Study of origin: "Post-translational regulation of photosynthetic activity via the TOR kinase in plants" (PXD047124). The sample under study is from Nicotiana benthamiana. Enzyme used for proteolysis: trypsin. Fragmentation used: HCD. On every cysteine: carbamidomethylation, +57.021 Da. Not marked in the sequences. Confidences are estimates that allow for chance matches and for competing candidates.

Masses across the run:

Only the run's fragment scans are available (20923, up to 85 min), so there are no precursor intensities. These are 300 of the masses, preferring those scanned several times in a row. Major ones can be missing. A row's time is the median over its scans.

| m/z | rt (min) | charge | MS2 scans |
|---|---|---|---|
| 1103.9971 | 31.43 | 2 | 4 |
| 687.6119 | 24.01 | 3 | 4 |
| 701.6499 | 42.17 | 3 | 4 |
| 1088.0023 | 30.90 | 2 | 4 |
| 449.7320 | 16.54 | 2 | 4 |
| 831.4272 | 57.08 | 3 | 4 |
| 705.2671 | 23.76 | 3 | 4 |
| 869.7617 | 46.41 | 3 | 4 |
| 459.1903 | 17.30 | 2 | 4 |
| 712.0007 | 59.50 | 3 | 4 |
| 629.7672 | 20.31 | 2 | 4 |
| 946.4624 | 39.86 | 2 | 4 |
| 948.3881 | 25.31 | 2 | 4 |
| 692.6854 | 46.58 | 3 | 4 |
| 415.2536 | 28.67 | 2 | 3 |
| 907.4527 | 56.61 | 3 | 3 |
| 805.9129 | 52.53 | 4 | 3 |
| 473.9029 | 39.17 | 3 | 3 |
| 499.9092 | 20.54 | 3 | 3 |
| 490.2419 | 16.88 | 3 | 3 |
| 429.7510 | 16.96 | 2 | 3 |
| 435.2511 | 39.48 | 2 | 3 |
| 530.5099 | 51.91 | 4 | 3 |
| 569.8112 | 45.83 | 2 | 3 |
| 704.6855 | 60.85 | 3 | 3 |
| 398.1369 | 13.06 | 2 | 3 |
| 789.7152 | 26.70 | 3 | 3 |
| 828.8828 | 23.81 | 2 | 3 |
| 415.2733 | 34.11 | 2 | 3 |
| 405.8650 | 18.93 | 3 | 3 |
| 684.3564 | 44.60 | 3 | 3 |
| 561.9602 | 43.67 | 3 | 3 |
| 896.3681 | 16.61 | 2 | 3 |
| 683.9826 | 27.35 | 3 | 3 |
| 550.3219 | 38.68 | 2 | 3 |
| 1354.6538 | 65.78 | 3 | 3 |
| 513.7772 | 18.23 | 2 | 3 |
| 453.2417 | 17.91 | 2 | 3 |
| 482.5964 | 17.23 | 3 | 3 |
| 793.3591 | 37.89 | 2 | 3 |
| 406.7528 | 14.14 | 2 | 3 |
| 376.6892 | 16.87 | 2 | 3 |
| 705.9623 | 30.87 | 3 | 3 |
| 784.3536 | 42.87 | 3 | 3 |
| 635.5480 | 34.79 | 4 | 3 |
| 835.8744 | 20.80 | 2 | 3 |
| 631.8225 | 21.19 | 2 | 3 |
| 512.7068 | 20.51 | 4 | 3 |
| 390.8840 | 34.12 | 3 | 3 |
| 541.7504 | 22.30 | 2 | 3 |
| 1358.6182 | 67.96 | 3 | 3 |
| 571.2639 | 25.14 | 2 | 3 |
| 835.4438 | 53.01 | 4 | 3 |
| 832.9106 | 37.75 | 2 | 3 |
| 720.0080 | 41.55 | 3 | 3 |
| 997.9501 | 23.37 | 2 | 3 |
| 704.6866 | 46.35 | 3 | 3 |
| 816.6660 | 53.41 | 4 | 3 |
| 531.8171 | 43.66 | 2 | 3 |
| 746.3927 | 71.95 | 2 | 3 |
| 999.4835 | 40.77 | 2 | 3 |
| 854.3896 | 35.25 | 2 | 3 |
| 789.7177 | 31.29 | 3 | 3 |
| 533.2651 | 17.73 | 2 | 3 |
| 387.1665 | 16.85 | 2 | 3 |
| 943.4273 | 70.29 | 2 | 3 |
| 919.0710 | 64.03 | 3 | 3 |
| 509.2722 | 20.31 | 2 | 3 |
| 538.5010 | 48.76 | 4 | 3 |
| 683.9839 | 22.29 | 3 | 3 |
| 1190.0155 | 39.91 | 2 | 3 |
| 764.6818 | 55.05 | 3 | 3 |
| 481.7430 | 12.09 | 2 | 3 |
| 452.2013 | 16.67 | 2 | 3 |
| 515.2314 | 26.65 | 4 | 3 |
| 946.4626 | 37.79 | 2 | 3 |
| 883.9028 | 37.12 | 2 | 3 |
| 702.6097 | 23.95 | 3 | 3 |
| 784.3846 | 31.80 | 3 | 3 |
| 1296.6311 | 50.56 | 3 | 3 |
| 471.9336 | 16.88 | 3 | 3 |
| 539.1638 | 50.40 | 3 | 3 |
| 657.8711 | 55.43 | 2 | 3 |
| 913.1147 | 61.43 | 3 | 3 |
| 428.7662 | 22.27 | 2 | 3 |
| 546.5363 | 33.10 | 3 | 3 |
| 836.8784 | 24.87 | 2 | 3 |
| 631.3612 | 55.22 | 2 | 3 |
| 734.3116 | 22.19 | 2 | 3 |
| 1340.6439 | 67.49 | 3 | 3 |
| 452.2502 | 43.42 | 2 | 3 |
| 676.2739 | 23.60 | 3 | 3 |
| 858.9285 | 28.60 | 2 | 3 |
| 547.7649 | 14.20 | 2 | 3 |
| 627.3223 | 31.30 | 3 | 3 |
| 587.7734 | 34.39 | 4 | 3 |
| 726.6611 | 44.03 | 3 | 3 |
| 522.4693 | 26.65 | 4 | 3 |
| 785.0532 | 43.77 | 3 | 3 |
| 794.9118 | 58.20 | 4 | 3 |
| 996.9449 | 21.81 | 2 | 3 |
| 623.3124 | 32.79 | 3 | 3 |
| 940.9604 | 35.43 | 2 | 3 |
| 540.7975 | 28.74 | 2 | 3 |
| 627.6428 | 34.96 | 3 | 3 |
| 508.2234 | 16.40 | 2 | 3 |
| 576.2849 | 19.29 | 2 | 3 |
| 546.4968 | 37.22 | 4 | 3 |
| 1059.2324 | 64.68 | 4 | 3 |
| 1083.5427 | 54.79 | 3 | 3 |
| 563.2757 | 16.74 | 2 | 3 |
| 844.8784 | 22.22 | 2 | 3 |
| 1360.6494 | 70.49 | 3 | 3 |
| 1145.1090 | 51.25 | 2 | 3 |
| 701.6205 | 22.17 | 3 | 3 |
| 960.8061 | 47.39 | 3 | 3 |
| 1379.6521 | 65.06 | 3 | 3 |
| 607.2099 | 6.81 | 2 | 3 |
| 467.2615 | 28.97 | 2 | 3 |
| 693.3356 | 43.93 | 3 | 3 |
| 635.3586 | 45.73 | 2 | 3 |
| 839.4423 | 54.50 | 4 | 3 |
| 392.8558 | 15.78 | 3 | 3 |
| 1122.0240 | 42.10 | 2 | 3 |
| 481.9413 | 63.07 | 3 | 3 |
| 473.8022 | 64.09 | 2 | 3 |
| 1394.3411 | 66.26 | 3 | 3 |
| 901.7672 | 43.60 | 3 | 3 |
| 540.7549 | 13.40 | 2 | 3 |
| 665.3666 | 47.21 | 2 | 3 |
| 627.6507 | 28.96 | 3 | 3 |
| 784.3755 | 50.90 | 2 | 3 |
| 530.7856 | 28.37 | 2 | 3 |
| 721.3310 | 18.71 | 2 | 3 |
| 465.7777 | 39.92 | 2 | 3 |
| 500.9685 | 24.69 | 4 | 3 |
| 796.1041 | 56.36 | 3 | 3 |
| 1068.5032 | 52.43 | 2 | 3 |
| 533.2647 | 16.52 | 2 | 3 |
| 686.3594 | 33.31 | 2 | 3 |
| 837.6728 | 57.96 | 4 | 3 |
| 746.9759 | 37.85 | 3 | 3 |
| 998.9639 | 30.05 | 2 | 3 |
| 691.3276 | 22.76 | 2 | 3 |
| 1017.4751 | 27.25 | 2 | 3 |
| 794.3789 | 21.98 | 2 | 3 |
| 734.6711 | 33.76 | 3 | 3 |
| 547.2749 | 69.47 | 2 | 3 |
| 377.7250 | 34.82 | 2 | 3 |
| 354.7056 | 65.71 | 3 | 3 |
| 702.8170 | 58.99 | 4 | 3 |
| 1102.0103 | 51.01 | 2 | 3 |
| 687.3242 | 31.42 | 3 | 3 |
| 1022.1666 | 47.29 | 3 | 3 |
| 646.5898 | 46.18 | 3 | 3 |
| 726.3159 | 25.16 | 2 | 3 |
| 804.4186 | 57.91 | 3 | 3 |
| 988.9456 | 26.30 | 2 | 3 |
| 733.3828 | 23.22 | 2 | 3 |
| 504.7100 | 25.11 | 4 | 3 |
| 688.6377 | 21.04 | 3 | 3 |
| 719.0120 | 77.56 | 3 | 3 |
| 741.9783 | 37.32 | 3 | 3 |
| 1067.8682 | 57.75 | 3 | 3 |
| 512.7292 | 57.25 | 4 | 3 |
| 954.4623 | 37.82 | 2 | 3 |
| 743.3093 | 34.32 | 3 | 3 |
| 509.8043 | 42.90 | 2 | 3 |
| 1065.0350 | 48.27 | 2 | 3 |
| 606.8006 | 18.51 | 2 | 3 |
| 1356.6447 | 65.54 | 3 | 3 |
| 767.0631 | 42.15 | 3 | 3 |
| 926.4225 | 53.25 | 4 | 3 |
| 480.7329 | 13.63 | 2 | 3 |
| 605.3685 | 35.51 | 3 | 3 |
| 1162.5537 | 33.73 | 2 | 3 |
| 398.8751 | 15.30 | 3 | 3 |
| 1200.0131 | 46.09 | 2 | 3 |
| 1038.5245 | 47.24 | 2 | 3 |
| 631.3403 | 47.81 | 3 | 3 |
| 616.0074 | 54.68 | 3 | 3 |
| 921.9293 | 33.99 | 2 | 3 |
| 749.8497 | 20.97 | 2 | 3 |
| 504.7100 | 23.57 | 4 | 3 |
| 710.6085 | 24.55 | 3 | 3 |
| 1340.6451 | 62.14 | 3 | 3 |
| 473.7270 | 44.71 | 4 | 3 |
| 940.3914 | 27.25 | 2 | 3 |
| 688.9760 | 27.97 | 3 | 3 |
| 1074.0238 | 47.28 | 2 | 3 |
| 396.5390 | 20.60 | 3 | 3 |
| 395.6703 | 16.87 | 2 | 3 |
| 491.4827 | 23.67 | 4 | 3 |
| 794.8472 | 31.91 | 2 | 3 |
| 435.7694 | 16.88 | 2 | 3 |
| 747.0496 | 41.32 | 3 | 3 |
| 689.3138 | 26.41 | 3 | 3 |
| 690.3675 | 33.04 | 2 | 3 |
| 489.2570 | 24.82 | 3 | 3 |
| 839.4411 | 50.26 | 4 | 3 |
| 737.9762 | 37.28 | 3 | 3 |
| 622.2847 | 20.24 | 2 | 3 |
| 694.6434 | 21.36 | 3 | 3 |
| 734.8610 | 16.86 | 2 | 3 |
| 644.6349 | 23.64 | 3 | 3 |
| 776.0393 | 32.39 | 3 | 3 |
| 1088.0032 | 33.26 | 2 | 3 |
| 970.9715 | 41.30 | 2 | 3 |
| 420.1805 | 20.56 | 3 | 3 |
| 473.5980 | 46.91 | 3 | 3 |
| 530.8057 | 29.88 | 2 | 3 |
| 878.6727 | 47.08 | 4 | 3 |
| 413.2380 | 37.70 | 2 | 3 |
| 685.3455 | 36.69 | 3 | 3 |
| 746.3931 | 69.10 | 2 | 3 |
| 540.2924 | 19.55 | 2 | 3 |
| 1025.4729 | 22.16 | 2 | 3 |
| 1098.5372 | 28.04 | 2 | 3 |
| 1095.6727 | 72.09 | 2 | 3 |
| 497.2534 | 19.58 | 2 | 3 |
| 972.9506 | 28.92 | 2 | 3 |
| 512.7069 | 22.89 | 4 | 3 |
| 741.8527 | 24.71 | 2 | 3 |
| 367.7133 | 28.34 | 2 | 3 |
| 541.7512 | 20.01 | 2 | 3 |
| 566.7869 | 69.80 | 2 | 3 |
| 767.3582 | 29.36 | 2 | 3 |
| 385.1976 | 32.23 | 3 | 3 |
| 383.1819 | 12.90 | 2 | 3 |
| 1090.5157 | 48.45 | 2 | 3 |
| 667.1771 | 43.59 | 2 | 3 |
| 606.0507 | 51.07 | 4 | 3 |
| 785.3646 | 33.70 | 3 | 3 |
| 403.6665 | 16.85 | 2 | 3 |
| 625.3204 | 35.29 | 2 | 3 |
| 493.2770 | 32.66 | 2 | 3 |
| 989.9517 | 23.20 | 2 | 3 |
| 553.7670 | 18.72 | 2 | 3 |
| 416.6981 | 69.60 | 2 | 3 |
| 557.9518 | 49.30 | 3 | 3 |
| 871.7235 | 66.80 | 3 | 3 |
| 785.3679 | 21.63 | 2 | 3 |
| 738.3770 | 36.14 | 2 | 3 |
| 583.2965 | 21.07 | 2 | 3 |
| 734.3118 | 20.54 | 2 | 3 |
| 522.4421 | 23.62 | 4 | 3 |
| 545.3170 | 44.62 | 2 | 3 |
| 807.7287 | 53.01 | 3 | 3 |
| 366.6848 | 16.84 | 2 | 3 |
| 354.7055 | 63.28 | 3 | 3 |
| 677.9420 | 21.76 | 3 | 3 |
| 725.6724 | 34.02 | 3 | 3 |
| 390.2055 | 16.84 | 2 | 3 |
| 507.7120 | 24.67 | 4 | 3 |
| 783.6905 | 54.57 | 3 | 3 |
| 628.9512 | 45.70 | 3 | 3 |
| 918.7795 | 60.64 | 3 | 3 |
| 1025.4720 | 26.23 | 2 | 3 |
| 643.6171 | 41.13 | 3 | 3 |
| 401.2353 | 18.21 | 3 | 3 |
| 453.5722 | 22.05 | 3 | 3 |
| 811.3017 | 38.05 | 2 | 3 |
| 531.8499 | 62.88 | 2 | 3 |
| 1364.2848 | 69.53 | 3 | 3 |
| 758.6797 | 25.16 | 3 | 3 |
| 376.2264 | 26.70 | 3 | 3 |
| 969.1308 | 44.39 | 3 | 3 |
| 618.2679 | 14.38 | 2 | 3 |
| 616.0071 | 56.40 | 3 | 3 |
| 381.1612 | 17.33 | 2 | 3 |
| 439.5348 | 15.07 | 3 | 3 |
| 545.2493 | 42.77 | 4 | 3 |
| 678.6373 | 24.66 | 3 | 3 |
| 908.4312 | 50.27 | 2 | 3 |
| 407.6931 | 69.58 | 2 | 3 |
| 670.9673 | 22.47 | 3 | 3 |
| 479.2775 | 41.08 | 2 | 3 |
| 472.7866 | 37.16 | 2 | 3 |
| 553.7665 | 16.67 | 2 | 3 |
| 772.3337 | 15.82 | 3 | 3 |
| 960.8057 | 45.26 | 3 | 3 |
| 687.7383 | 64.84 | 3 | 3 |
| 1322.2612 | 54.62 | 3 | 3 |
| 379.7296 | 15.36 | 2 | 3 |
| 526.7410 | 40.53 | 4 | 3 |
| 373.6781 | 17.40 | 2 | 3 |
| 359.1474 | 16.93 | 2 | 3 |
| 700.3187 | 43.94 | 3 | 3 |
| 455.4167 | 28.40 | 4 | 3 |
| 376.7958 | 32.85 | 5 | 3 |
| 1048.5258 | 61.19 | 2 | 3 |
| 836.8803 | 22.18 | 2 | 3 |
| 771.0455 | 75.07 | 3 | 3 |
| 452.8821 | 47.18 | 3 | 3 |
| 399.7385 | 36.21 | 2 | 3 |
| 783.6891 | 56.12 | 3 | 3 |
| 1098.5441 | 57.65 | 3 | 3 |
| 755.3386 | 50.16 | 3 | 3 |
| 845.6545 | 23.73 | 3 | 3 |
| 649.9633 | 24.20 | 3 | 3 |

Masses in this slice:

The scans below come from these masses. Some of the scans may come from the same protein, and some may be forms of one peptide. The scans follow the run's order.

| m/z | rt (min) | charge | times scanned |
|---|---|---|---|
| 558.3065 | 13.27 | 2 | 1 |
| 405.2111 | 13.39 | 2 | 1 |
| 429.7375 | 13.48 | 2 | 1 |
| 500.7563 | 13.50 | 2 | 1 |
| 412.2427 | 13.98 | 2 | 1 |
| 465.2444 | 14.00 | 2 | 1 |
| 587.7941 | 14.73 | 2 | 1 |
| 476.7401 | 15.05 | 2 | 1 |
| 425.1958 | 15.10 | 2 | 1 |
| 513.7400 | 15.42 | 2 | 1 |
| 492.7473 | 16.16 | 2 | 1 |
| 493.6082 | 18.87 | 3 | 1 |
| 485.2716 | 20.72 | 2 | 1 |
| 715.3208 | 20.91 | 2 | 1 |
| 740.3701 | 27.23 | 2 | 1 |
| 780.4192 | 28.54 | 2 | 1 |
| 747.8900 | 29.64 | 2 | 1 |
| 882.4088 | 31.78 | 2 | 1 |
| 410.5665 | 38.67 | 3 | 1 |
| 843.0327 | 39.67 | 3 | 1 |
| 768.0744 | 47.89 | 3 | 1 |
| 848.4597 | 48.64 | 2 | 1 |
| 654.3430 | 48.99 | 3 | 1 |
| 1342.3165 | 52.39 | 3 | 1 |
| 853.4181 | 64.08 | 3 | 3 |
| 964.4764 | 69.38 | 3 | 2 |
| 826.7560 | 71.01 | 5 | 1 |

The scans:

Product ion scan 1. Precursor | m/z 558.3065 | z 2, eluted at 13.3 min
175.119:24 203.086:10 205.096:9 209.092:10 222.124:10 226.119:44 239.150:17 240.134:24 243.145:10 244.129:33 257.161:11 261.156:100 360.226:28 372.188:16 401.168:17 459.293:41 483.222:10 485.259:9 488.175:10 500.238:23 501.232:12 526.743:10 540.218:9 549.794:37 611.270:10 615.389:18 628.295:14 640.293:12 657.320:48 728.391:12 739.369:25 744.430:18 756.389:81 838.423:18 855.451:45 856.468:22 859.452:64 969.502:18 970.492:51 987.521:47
Potential peptides:
  KQDEGVVVNK (secure)
Source protein: Ferredoxin--NADP reductase, chloroplastic (LOC104241035, A0A1U7XQ91, Nicotiana sylvestris)
Interpreted peaks:
239.150,b2-H2O
240.134,b2-NH3
243.145,y2-H2O
244.129,y2-NH3
257.161,b2
261.156,y2
360.226,y3
372.188,b3
401.168,internal DEGV
459.293,y4
483.222,b4-H2O
485.259,b9²⁺
501.232,b4
549.794,p-NH3²⁺
615.389,y6
640.293,b6-NH3
657.320,b6
728.391,a7
739.369,b7-NH3
744.430,y7
756.389,b7
838.423,b8-NH3
855.451,b8
859.452,y8
969.502,b9
970.492,y9-NH3
987.521,y9

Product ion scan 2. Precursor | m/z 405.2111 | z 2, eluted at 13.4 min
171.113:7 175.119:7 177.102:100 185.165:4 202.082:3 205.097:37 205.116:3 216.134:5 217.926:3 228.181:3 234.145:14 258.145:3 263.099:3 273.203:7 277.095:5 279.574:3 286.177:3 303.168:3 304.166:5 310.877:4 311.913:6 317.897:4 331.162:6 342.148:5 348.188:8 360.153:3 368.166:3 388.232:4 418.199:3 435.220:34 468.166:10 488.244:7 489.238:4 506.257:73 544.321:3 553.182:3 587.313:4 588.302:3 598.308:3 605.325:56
Potential peptides:
  GFVASNSK (secure)
Source protein: Elongation factor 1-alpha (P43643, Nicotiana tabacum)
Interpreted peaks:
171.113,internal VA
177.102,a2
202.082,internal SN
205.097,b2
216.134,y2-H2O
234.145,y2
258.145,internal VAS
303.168,y6²⁺
304.166,b3
331.162,y3-NH3
348.188,y3
360.153,internal ASNS
435.220,y4
488.244,y5-H2O
506.257,y5
587.313,y6-H2O
588.302,y6-NH3
605.325,y6

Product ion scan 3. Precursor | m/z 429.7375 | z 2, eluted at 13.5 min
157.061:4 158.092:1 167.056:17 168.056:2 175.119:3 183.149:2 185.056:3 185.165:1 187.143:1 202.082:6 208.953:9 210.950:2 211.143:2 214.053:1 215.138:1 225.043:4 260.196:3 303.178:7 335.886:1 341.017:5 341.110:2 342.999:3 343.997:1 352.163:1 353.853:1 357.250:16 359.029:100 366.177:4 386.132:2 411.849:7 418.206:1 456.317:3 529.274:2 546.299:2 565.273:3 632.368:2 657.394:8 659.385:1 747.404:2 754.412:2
Potential peptides:
  SNSNVPLK (probable)
Source protein: Uncharacterized transmembrane protein DDB_G0289901 (LOC104210960, A0A1U7UVL1, Nicotiana sylvestris)
Interpreted peaks:
185.056,b2-NH3
202.082,b2
260.196,y2
357.250,y3
386.132,b4-NH3
456.317,y4
657.394,y6
754.412,y7-NH3

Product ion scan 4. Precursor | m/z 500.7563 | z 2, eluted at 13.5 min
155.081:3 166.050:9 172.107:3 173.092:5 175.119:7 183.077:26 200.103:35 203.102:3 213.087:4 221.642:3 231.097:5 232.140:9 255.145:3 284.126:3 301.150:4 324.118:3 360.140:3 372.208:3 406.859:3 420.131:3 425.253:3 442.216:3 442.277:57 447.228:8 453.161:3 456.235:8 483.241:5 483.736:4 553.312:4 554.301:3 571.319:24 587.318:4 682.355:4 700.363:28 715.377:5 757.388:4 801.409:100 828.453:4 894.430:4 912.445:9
Potential peptides:
  AQTEEPIGR (secure)
Source protein: a variant or close relative of RPM1-interacting protein 4 (RIN4, A0A1P8SF00, Nicotiana benthamiana)
Interpreted peaks:
172.107,a2
175.119,y1
183.077,b2-NH3
200.103,b2
203.102,internal TE-CO
213.087,internal TE-H2O
221.642,y4²⁺
231.097,internal TE
232.140,y2
284.126,b3-NH3
301.150,b3
360.140,internal TEE
425.253,y4-NH3
442.277,y4
456.235,y8-H2O²⁺
553.312,y5-H2O
571.319,y5
682.355,y6-H2O
700.363,y6
801.409,y7
912.445,y8-NH3

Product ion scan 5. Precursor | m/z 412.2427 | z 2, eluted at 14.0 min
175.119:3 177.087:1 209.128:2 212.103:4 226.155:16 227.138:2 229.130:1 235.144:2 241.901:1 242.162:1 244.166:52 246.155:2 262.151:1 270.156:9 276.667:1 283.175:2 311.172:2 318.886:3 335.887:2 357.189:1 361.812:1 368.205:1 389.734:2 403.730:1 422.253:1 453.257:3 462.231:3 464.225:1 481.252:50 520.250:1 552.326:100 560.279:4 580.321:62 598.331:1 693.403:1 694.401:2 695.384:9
Potential peptides:
  [+42.0106]-ARPNVPK (probable)
Source protein: RPM1-interacting protein 4 (RIN4, A0A1P8SF00, Nicotiana benthamiana)
Interpreted peaks:
212.103,internal PN
226.155,y2-H2O
227.138,y2-NH3
242.162,a2
244.166,y2
270.156,b2
311.172,internal PNV
368.205,internal RPN
403.730,p-NH3²⁺
453.257,a4
464.225,b4-NH3
481.252,b4
552.326,a5
580.321,b5
693.403,y6-NH3

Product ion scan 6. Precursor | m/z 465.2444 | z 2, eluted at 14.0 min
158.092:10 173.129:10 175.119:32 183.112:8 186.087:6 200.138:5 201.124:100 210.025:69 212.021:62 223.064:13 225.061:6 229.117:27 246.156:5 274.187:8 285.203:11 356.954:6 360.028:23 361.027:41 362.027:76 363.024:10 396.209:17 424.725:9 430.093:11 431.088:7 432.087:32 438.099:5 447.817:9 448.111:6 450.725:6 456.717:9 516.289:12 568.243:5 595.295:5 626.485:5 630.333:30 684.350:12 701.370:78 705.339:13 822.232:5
Potential peptides:
  DLANNQVR (secure)
Source protein: proline--tRNA ligase (LOC104226125, A0A1U7WCD8, Nicotiana sylvestris)
Interpreted peaks:
158.092,y1-NH3
175.119,y1
201.124,a2
229.117,b2
274.187,y2
516.289,y4
630.333,y5
684.350,y6-NH3
701.370,y6

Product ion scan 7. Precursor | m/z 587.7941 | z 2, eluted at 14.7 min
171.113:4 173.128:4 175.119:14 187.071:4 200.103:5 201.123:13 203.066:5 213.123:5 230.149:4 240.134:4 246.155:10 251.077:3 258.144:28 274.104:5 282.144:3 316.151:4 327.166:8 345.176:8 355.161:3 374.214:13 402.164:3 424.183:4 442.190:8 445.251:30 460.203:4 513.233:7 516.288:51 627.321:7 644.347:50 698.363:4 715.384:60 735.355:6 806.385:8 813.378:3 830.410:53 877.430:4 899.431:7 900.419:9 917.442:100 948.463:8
Potential peptides:
  SGLSDAQAAQAR (secure)
Source protein: Hsp70-Hsp90 organizing protein 3-like (LOC107764535, A0AC58TQY0, Nicotiana tabacum)
Interpreted peaks:
171.113,internal GL
173.128,internal LS-CO
175.119,y1
187.071,internal DA
200.103,internal AQ
201.123,internal LS
203.066,internal SD
230.149,a3
240.134,b3-H2O
246.155,y2
258.144,b3
274.104,internal SDA
316.151,internal LSD
327.166,b4-H2O
345.176,b4
374.214,y3
402.164,internal SDAQ
442.190,b5-H2O
445.251,y4
460.203,b5
513.233,b6-H2O
516.288,y5
627.321,y6-NH3
644.347,y6
698.363,y7-NH3
715.384,y7
813.378,y8-NH3
830.410,y8
899.431,y9-H2O
900.419,y9-NH3
917.442,y9
Looks chimeric with: EVAAASEVSGEK [z=2] - y7 735.355, y8 806.385, y9 877.430, y10 948.463

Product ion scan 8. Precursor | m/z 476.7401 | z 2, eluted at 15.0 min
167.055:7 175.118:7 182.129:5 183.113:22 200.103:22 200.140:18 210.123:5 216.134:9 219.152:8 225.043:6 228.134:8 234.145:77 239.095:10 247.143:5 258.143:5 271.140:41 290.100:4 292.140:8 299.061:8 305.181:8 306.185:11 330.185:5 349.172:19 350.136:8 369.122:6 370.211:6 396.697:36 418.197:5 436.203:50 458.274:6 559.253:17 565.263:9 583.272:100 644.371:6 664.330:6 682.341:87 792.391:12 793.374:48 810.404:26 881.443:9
Potential peptides:
  AAQVFSDSK (favoured)
Interpreted peaks:
200.103,internal AQ
200.140,internal QV-CO
216.134,y2-H2O
228.134,internal QV
234.145,y2
247.143,internal VF
271.140,b3
290.100,internal SDS
292.140,y5²⁺
349.172,y3
350.136,internal FSD
370.211,b4
396.697,y7-H2O²⁺
418.197,y4-H2O
436.203,y4
565.263,y5-H2O
583.272,y5
664.330,y6-H2O
682.341,y6
792.391,y7-H2O
793.374,y7-NH3
810.404,y7
881.443,y8

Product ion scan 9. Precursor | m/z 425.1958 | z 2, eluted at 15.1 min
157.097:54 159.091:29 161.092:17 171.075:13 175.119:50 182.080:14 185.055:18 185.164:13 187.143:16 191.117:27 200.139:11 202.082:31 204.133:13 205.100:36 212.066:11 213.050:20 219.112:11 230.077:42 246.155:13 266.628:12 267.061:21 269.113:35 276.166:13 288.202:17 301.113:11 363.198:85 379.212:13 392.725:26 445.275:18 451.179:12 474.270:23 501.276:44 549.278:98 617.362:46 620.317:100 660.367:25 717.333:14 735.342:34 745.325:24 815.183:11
Potential peptides:
  NDAWSTR (secure)
Source protein: Tobamovirus multiplication protein 2A (LOC104235967, A0A1U7X7N9, Nicotiana sylvestris)
Interpreted peaks:
159.091,imm(W)
175.119,y1
202.082,a2
212.066,b2-H2O
213.050,b2-NH3
230.077,b2
266.628,y4-NH3²⁺
276.166,y2
301.113,b3
363.198,y3
549.278,y4
620.317,y5
717.333,y6-H2O
735.342,y6

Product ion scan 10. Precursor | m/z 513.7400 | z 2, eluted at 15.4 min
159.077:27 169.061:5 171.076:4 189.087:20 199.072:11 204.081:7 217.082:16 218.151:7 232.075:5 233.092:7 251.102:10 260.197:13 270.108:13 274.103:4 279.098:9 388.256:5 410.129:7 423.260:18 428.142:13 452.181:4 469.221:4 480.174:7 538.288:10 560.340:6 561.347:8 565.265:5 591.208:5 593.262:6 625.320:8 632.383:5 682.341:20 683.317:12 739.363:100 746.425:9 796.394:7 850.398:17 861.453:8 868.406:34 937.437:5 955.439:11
Potential peptides:
  ASEGGSDYLK (secure)
Source protein: Skin secretory protein xP2 (LOC104231816, A0A1U7X8B6, Nicotiana sylvestris)
Interpreted peaks:
159.077,b2
189.087,internal SE-CO
199.072,internal SE-H2O
217.082,internal SE
251.102,internal DY-CO
260.197,y2
270.108,b3-H2O
274.103,internal SEG
279.098,internal DY
423.260,y3
469.221,y9-H2O²⁺
538.288,y4
625.320,y5
682.341,y6
739.363,y7
850.398,y8-H2O
868.406,y8
955.439,y9

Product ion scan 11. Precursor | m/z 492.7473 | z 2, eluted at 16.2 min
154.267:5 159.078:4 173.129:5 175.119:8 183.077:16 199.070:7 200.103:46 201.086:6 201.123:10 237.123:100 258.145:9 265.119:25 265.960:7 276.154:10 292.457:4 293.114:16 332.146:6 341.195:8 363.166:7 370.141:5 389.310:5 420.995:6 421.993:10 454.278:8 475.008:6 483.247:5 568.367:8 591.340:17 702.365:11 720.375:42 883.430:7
Potential peptides:
  TYETTLEK (probable)
Source protein: Albumin (ALB, P02768, Homo sapiens), a common contaminant
Interpreted peaks:
237.123,a2
258.145,y2-H2O
265.119,b2
276.154,y2
293.114,internal YE
332.146,internal ETT
591.340,y5
702.365,y6-H2O
720.375,y6
883.430,y7

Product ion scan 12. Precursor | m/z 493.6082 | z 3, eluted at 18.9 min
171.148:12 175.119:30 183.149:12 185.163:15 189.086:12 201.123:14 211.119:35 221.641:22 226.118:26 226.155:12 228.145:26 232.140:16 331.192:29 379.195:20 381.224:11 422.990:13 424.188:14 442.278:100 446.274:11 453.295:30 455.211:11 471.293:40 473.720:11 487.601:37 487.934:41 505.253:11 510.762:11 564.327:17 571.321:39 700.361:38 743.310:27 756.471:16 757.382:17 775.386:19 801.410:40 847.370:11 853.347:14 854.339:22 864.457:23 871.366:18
Potential peptides:
  ARPKPQTEEPIGR (secure)
Source protein: RPM1-interacting protein 4 (RIN4, A0A1P8SF00, Nicotiana benthamiana)
Interpreted peaks:
175.119,y1
211.119,b2-NH3
221.641,y4²⁺
226.118,internal PQ
226.155,internal PK
228.145,b2
232.140,y2
331.192,b6-NH3²⁺
381.224,b7-H2O²⁺
442.278,y4
453.295,b4
487.601,p-H2O³⁺
487.934,p-NH3³⁺
505.253,y9-NH3²⁺
510.762,b9-NH3²⁺
571.321,y5
700.361,y6
801.410,y7

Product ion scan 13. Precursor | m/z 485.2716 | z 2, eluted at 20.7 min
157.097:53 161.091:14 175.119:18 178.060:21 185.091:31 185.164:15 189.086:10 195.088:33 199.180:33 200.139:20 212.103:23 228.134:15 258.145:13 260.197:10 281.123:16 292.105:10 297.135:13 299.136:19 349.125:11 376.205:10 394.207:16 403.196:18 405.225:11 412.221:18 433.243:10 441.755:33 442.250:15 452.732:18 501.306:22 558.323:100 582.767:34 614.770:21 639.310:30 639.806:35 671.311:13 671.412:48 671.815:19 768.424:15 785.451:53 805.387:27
Potential peptides:
  SPNLGGPSLK (secure)
Source protein: Uncharacterized transmembrane protein DDB_G0289901 (LOC104210960, A0A1U7UVL1, Nicotiana sylvestris)
Interpreted peaks:
157.097,a2
185.091,b2
200.139,internal NL-CO
212.103,internal PN
228.134,internal NL
260.197,y2
281.123,b3-H2O
299.136,b3
394.207,b4-H2O
412.221,b4
433.243,y9-NH3²⁺
441.755,y9²⁺
501.306,y5
558.323,y6
671.412,y7
768.424,y8-NH3
785.451,y8

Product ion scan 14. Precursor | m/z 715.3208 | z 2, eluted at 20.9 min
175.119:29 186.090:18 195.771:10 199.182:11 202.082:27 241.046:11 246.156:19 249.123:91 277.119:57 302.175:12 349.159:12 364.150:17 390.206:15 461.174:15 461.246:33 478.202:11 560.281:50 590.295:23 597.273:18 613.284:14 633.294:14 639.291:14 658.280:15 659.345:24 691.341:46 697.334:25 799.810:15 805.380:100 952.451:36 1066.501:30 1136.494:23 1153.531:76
Potential peptides:
  FESNFNTQ[+0.9840]ATNR (probable)
Source protein: Lysozyme C (LYZ, P00698, Gallus gallus), a common contaminant
Interpreted peaks:
175.119,y1
202.082,internal SN
249.123,a2
277.119,b2
364.150,b3
390.206,y3
461.174,b4-NH3
461.246,y4
478.202,b4
590.295,y5
691.341,y6
805.380,y7
952.451,y8
1066.501,y9
1136.494,y10-NH3
1153.531,y10

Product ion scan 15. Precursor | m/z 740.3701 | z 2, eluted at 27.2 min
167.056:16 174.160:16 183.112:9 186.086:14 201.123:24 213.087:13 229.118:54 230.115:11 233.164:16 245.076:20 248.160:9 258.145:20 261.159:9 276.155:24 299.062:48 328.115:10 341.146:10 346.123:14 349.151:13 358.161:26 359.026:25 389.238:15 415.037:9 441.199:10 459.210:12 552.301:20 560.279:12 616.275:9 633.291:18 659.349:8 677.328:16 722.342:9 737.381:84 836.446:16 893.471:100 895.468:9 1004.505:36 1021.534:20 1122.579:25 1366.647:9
Potential peptides: no confident match

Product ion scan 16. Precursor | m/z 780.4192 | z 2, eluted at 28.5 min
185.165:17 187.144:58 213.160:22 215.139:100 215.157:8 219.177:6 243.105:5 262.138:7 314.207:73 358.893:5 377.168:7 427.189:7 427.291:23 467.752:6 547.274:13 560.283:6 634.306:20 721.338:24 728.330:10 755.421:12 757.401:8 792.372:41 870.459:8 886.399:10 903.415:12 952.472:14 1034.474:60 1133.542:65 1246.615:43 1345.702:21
Potential peptides: no confident match

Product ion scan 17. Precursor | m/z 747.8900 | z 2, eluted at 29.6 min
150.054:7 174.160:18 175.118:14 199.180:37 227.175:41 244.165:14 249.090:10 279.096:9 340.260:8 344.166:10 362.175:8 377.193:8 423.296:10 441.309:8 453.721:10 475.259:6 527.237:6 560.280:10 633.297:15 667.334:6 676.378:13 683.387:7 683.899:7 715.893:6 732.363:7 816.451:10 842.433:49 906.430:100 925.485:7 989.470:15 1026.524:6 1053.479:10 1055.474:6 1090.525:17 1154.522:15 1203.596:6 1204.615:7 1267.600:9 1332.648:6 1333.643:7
Potential peptides:
  LIITM[+15.9949]PSSMSLER isolated at M+1 (probable)
Source protein: Cysteine synthase (LOC104232801, A0A1U7X0M4, Nicotiana sylvestris)
Interpreted peaks:
175.118,y1
199.180,a2
227.175,b2
249.090,internal TM[+15.9949]
340.260,b3
344.166,internal ITM[+15.9949]-H2O
362.175,internal ITM[+15.9949]
423.296,b4-H2O
441.309,b4
453.721,y8²⁺
475.259,internal IITM[+15.9949]
527.237,y9²⁺
906.430,y8
989.470,y9-CH4SO
1053.479,y9
1090.525,y10-CH4SO
1154.522,y10
1203.596,y11-CH4SO
1267.600,y11

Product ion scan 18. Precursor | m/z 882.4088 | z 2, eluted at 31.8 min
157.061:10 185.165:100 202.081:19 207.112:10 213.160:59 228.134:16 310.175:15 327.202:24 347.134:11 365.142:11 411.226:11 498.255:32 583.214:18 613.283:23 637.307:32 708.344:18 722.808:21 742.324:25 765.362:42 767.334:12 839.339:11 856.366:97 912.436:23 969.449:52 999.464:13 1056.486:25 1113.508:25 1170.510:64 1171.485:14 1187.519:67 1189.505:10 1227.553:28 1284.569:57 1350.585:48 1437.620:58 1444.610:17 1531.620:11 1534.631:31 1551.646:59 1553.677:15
Potential peptides: none found
Some peaks fit a peptide that may have been co-isolated: FSSCGGGGGSFGAGGGFGSR [z=2] - y7 637.307, y8 708.344, y9 765.362, y10 912.436, y11 999.464, y12 1056.486, y13 1113.508, y15 1227.553, y16 1284.569, y17 1444.610

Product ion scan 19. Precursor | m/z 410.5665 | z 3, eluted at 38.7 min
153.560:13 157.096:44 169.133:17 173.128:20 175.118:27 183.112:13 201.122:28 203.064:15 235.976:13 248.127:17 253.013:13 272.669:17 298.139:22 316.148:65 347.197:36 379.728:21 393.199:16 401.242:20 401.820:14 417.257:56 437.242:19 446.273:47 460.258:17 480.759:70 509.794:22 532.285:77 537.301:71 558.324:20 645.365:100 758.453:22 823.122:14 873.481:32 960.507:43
Potential peptides:
  GVLSDLLDNRK (secure)
Source protein: ATP synthase subunit b, chloroplastic (atpF, Q3C1H3, Nicotiana sylvestris)
Interpreted peaks:
157.096,b2
173.128,internal LS-CO
183.112,internal LS-H2O
201.122,internal LS
203.064,internal SD
298.139,internal LSD-H2O
316.148,internal LSD
379.728,y6²⁺
417.257,y3
437.242,y7²⁺
480.759,y8²⁺
532.285,y4
537.301,y9²⁺
645.365,y5
758.453,y6
873.481,y7
960.507,y8

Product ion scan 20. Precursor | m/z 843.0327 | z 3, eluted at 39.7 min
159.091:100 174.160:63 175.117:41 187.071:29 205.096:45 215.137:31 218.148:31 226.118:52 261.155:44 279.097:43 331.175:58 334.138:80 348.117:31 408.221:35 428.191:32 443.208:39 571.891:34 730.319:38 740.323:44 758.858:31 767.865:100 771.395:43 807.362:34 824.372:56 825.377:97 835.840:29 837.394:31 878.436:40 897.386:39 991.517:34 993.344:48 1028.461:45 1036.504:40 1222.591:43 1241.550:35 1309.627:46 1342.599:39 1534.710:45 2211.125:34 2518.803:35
Potential peptides:
  FGEWDENDPQSADNYTHIFNK (probable)
Source protein: RPM1-interacting protein 4 (RIN4, A0A1P8SF00, Nicotiana benthamiana)
Interpreted peaks:
159.091,imm(W)
187.071,internal GE
205.096,b2
226.118,internal PQ
261.155,y2
334.138,b3
408.221,y3
758.858,y13-H2O²⁺
767.865,y13²⁺
825.377,y14²⁺
993.344,b8
1036.504,y8
1222.591,y10
1309.627,y11
1534.710,y13

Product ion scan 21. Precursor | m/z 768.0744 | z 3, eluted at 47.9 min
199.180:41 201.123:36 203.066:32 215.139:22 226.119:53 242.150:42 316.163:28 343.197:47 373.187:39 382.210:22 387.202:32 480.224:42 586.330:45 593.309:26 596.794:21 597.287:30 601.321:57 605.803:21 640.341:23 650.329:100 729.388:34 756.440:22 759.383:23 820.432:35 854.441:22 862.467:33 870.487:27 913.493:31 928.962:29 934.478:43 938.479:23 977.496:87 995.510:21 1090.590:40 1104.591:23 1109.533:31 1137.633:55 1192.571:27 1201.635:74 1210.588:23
Potential peptides:
  AAVTPAFAPQFPGLNGLGISM[+15.9949]AR (secure)
Source protein: Germin-like protein (LOC104233238, A0A1U7WYB1, Nicotiana sylvestris)
Interpreted peaks:
242.150,b3
316.163,internal PAF
343.197,b4
373.187,internal PQF
382.210,y7²⁺
387.202,internal PAFA
480.224,y4
586.330,y6-CH4SO
593.309,y5
601.321,y12²⁺
640.341,b7-H2O
650.329,y6
729.388,b8
756.440,y8-CH4SO
820.432,y8
934.478,y9
1104.591,y11
1137.633,y12-CH4SO
1201.635,y12

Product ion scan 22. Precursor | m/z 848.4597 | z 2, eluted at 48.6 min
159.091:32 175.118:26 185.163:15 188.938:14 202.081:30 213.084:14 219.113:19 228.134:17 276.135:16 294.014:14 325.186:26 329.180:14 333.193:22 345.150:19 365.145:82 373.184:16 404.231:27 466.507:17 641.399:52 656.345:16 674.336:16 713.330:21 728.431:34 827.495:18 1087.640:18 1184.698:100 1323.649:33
Potential peptides:
  NSYFPLFVSPGVLQK (secure)
Source protein: proline--tRNA ligase (LOC104226125, A0A1U7WCD8, Nicotiana sylvestris)
Interpreted peaks:
202.081,b2
365.145,b3
641.399,y6
728.431,y7
827.495,y8
1087.640,y10
1184.698,y11

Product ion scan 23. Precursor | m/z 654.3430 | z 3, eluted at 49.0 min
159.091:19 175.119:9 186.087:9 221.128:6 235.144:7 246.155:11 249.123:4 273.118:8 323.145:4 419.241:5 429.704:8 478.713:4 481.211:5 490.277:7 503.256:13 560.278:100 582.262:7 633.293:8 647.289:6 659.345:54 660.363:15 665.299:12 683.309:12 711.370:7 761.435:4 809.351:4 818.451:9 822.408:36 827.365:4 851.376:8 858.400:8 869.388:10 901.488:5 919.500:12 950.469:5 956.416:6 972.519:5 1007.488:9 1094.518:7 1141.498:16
Potential peptides: not identified

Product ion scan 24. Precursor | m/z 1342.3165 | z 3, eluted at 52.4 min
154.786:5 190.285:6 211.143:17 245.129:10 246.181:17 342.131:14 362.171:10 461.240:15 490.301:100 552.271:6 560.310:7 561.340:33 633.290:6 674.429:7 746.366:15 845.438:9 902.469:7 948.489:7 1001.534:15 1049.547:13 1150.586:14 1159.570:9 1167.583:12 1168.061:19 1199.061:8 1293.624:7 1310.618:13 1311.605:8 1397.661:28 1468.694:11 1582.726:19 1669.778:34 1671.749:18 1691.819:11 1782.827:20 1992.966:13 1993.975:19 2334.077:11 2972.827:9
Potential peptides:
  GDIPTYVVGVNADLYNPDEPIISNASCTTNCLAPFVK (secure)
Source protein: Glyceraldehyde-3-phosphate dehydrogenase A, chloroplastic (GAPA, P09043, Nicotiana tabacum)
Interpreted peaks:
211.143,internal IP
245.129,internal PF
246.181,y2
342.131,internal PDE
362.171,internal PTY
461.240,internal PTYV
490.301,y4
560.310,internal PTYVV
561.340,y5
674.429,y6
746.366,b7
845.438,b8
902.469,b9
948.489,y8
1001.534,b10
1049.547,y9
1150.586,y10
1310.618,y11
1397.661,y12
1468.694,y13
1582.726,y14
1669.778,y15
1691.819,b16
1782.827,y16
1992.966,y18
1993.975,y18 13C
2334.077,y21

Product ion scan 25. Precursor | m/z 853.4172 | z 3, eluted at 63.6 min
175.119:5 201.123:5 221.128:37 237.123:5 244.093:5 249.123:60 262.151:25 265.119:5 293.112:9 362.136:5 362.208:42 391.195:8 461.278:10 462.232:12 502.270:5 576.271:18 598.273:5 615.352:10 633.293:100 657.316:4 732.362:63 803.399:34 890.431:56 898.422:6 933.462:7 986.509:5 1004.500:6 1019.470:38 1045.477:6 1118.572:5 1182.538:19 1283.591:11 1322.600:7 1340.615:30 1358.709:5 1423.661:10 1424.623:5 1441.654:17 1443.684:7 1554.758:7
Potential peptides: no peptide assigned

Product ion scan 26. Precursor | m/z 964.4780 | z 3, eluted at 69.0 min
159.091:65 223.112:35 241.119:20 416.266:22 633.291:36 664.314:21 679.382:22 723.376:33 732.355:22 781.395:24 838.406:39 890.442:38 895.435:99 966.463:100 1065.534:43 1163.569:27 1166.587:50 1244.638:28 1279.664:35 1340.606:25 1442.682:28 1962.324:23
Potential peptides: unidentified

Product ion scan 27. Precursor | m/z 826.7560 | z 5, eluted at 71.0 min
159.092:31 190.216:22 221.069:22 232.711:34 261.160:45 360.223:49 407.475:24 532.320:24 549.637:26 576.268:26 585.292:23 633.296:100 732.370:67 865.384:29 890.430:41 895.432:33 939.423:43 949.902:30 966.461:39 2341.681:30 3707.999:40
Potential peptides: unassigned

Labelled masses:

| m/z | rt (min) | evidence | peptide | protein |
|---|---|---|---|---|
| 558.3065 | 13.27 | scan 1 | KQDEGVVVNK | Ferredoxin--NADP reductase, chloroplastic (A0A1U7XQ91) |
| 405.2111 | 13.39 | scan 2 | GFVASNSK | Elongation factor 1-alpha (P43643) |
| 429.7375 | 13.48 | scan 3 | SNSNVPLK | Uncharacterized transmembrane protein DDB_G0289901 (A0A1U7UVL1) |
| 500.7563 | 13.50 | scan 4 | AQTEEPIGR | a variant or close relative of RIN4 |
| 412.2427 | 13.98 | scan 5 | [+42.0106]-ARPNVPK | RIN4 |
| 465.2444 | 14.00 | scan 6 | DLANNQVR | proline--tRNA ligase (A0A1U7WCD8) |
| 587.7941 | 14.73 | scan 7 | SGLSDAQAAQAR | Hsp70-Hsp90 organizing protein 3-like (A0AC58TQY0) |
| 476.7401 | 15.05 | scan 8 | AAQVFSDSK (uncertain) | - |
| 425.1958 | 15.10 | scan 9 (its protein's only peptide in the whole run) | NDAWSTR | Tobamovirus multiplication protein 2A (A0A1U7X7N9) (rests on one peptide) |
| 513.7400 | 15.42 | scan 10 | ASEGGSDYLK | Skin secretory protein xP2 (A0A1U7X8B6) |
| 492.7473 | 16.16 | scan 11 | TYETTLEK | ALB of Homo sapiens, a contaminant |
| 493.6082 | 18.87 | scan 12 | ARPKPQTEEPIGR | RIN4 |
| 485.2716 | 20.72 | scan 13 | SPNLGGPSLK | Uncharacterized transmembrane protein DDB_G0289901 (A0A1U7UVL1) |
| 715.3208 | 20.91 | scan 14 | FESNFNTQ[+0.9840]ATNR | LYZ of Gallus gallus, a contaminant |
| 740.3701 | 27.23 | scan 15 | unlabelled | - |
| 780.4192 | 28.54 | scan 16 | unlabelled | - |
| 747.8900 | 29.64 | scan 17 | LIITM[+15.9949]PSSMSLER isolated at M+1 | Cysteine synthase (A0A1U7X0M4) |
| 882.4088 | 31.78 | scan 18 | unlabelled | - |
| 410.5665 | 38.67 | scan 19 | GVLSDLLDNRK | atpF |
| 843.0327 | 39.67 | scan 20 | FGEWDENDPQSADNYTHIFNK | RIN4 |
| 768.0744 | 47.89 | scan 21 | AAVTPAFAPQFPGLNGLGISM[+15.9949]AR | Germin-like protein (A0A1U7WYB1) |
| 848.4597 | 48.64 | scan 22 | NSYFPLFVSPGVLQK | proline--tRNA ligase (A0A1U7WCD8) |
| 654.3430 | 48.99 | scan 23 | unlabelled | - |
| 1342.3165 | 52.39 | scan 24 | GDIPTYVVGVNADLYNPDEPIISNASCTTNCLAPFVK | GAPA |
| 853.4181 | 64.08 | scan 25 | unlabelled | - |
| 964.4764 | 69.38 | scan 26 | unlabelled | - |
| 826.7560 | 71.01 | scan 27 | unlabelled | - |

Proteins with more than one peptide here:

- Scans 3 and 13: 2 peptides of Uncharacterized transmembrane protein DDB_G0289901 (LOC104210960, A0A1U7UVL1, Nicotiana sylvestris). These scans cover residues 128-135 and 192-201 of its 514 residues.
- Scans 4, 5, 12 and 20: 4 peptides of RPM1-interacting protein 4 (RIN4, A0A1P8SF00, Nicotiana benthamiana) or of its close relatives.
- Scans 6 and 22: 2 peptides of proline--tRNA ligase (LOC104226125, A0A1U7WCD8, Nicotiana sylvestris). These scans cover residues 95-109 and 387-394 of its 517 residues.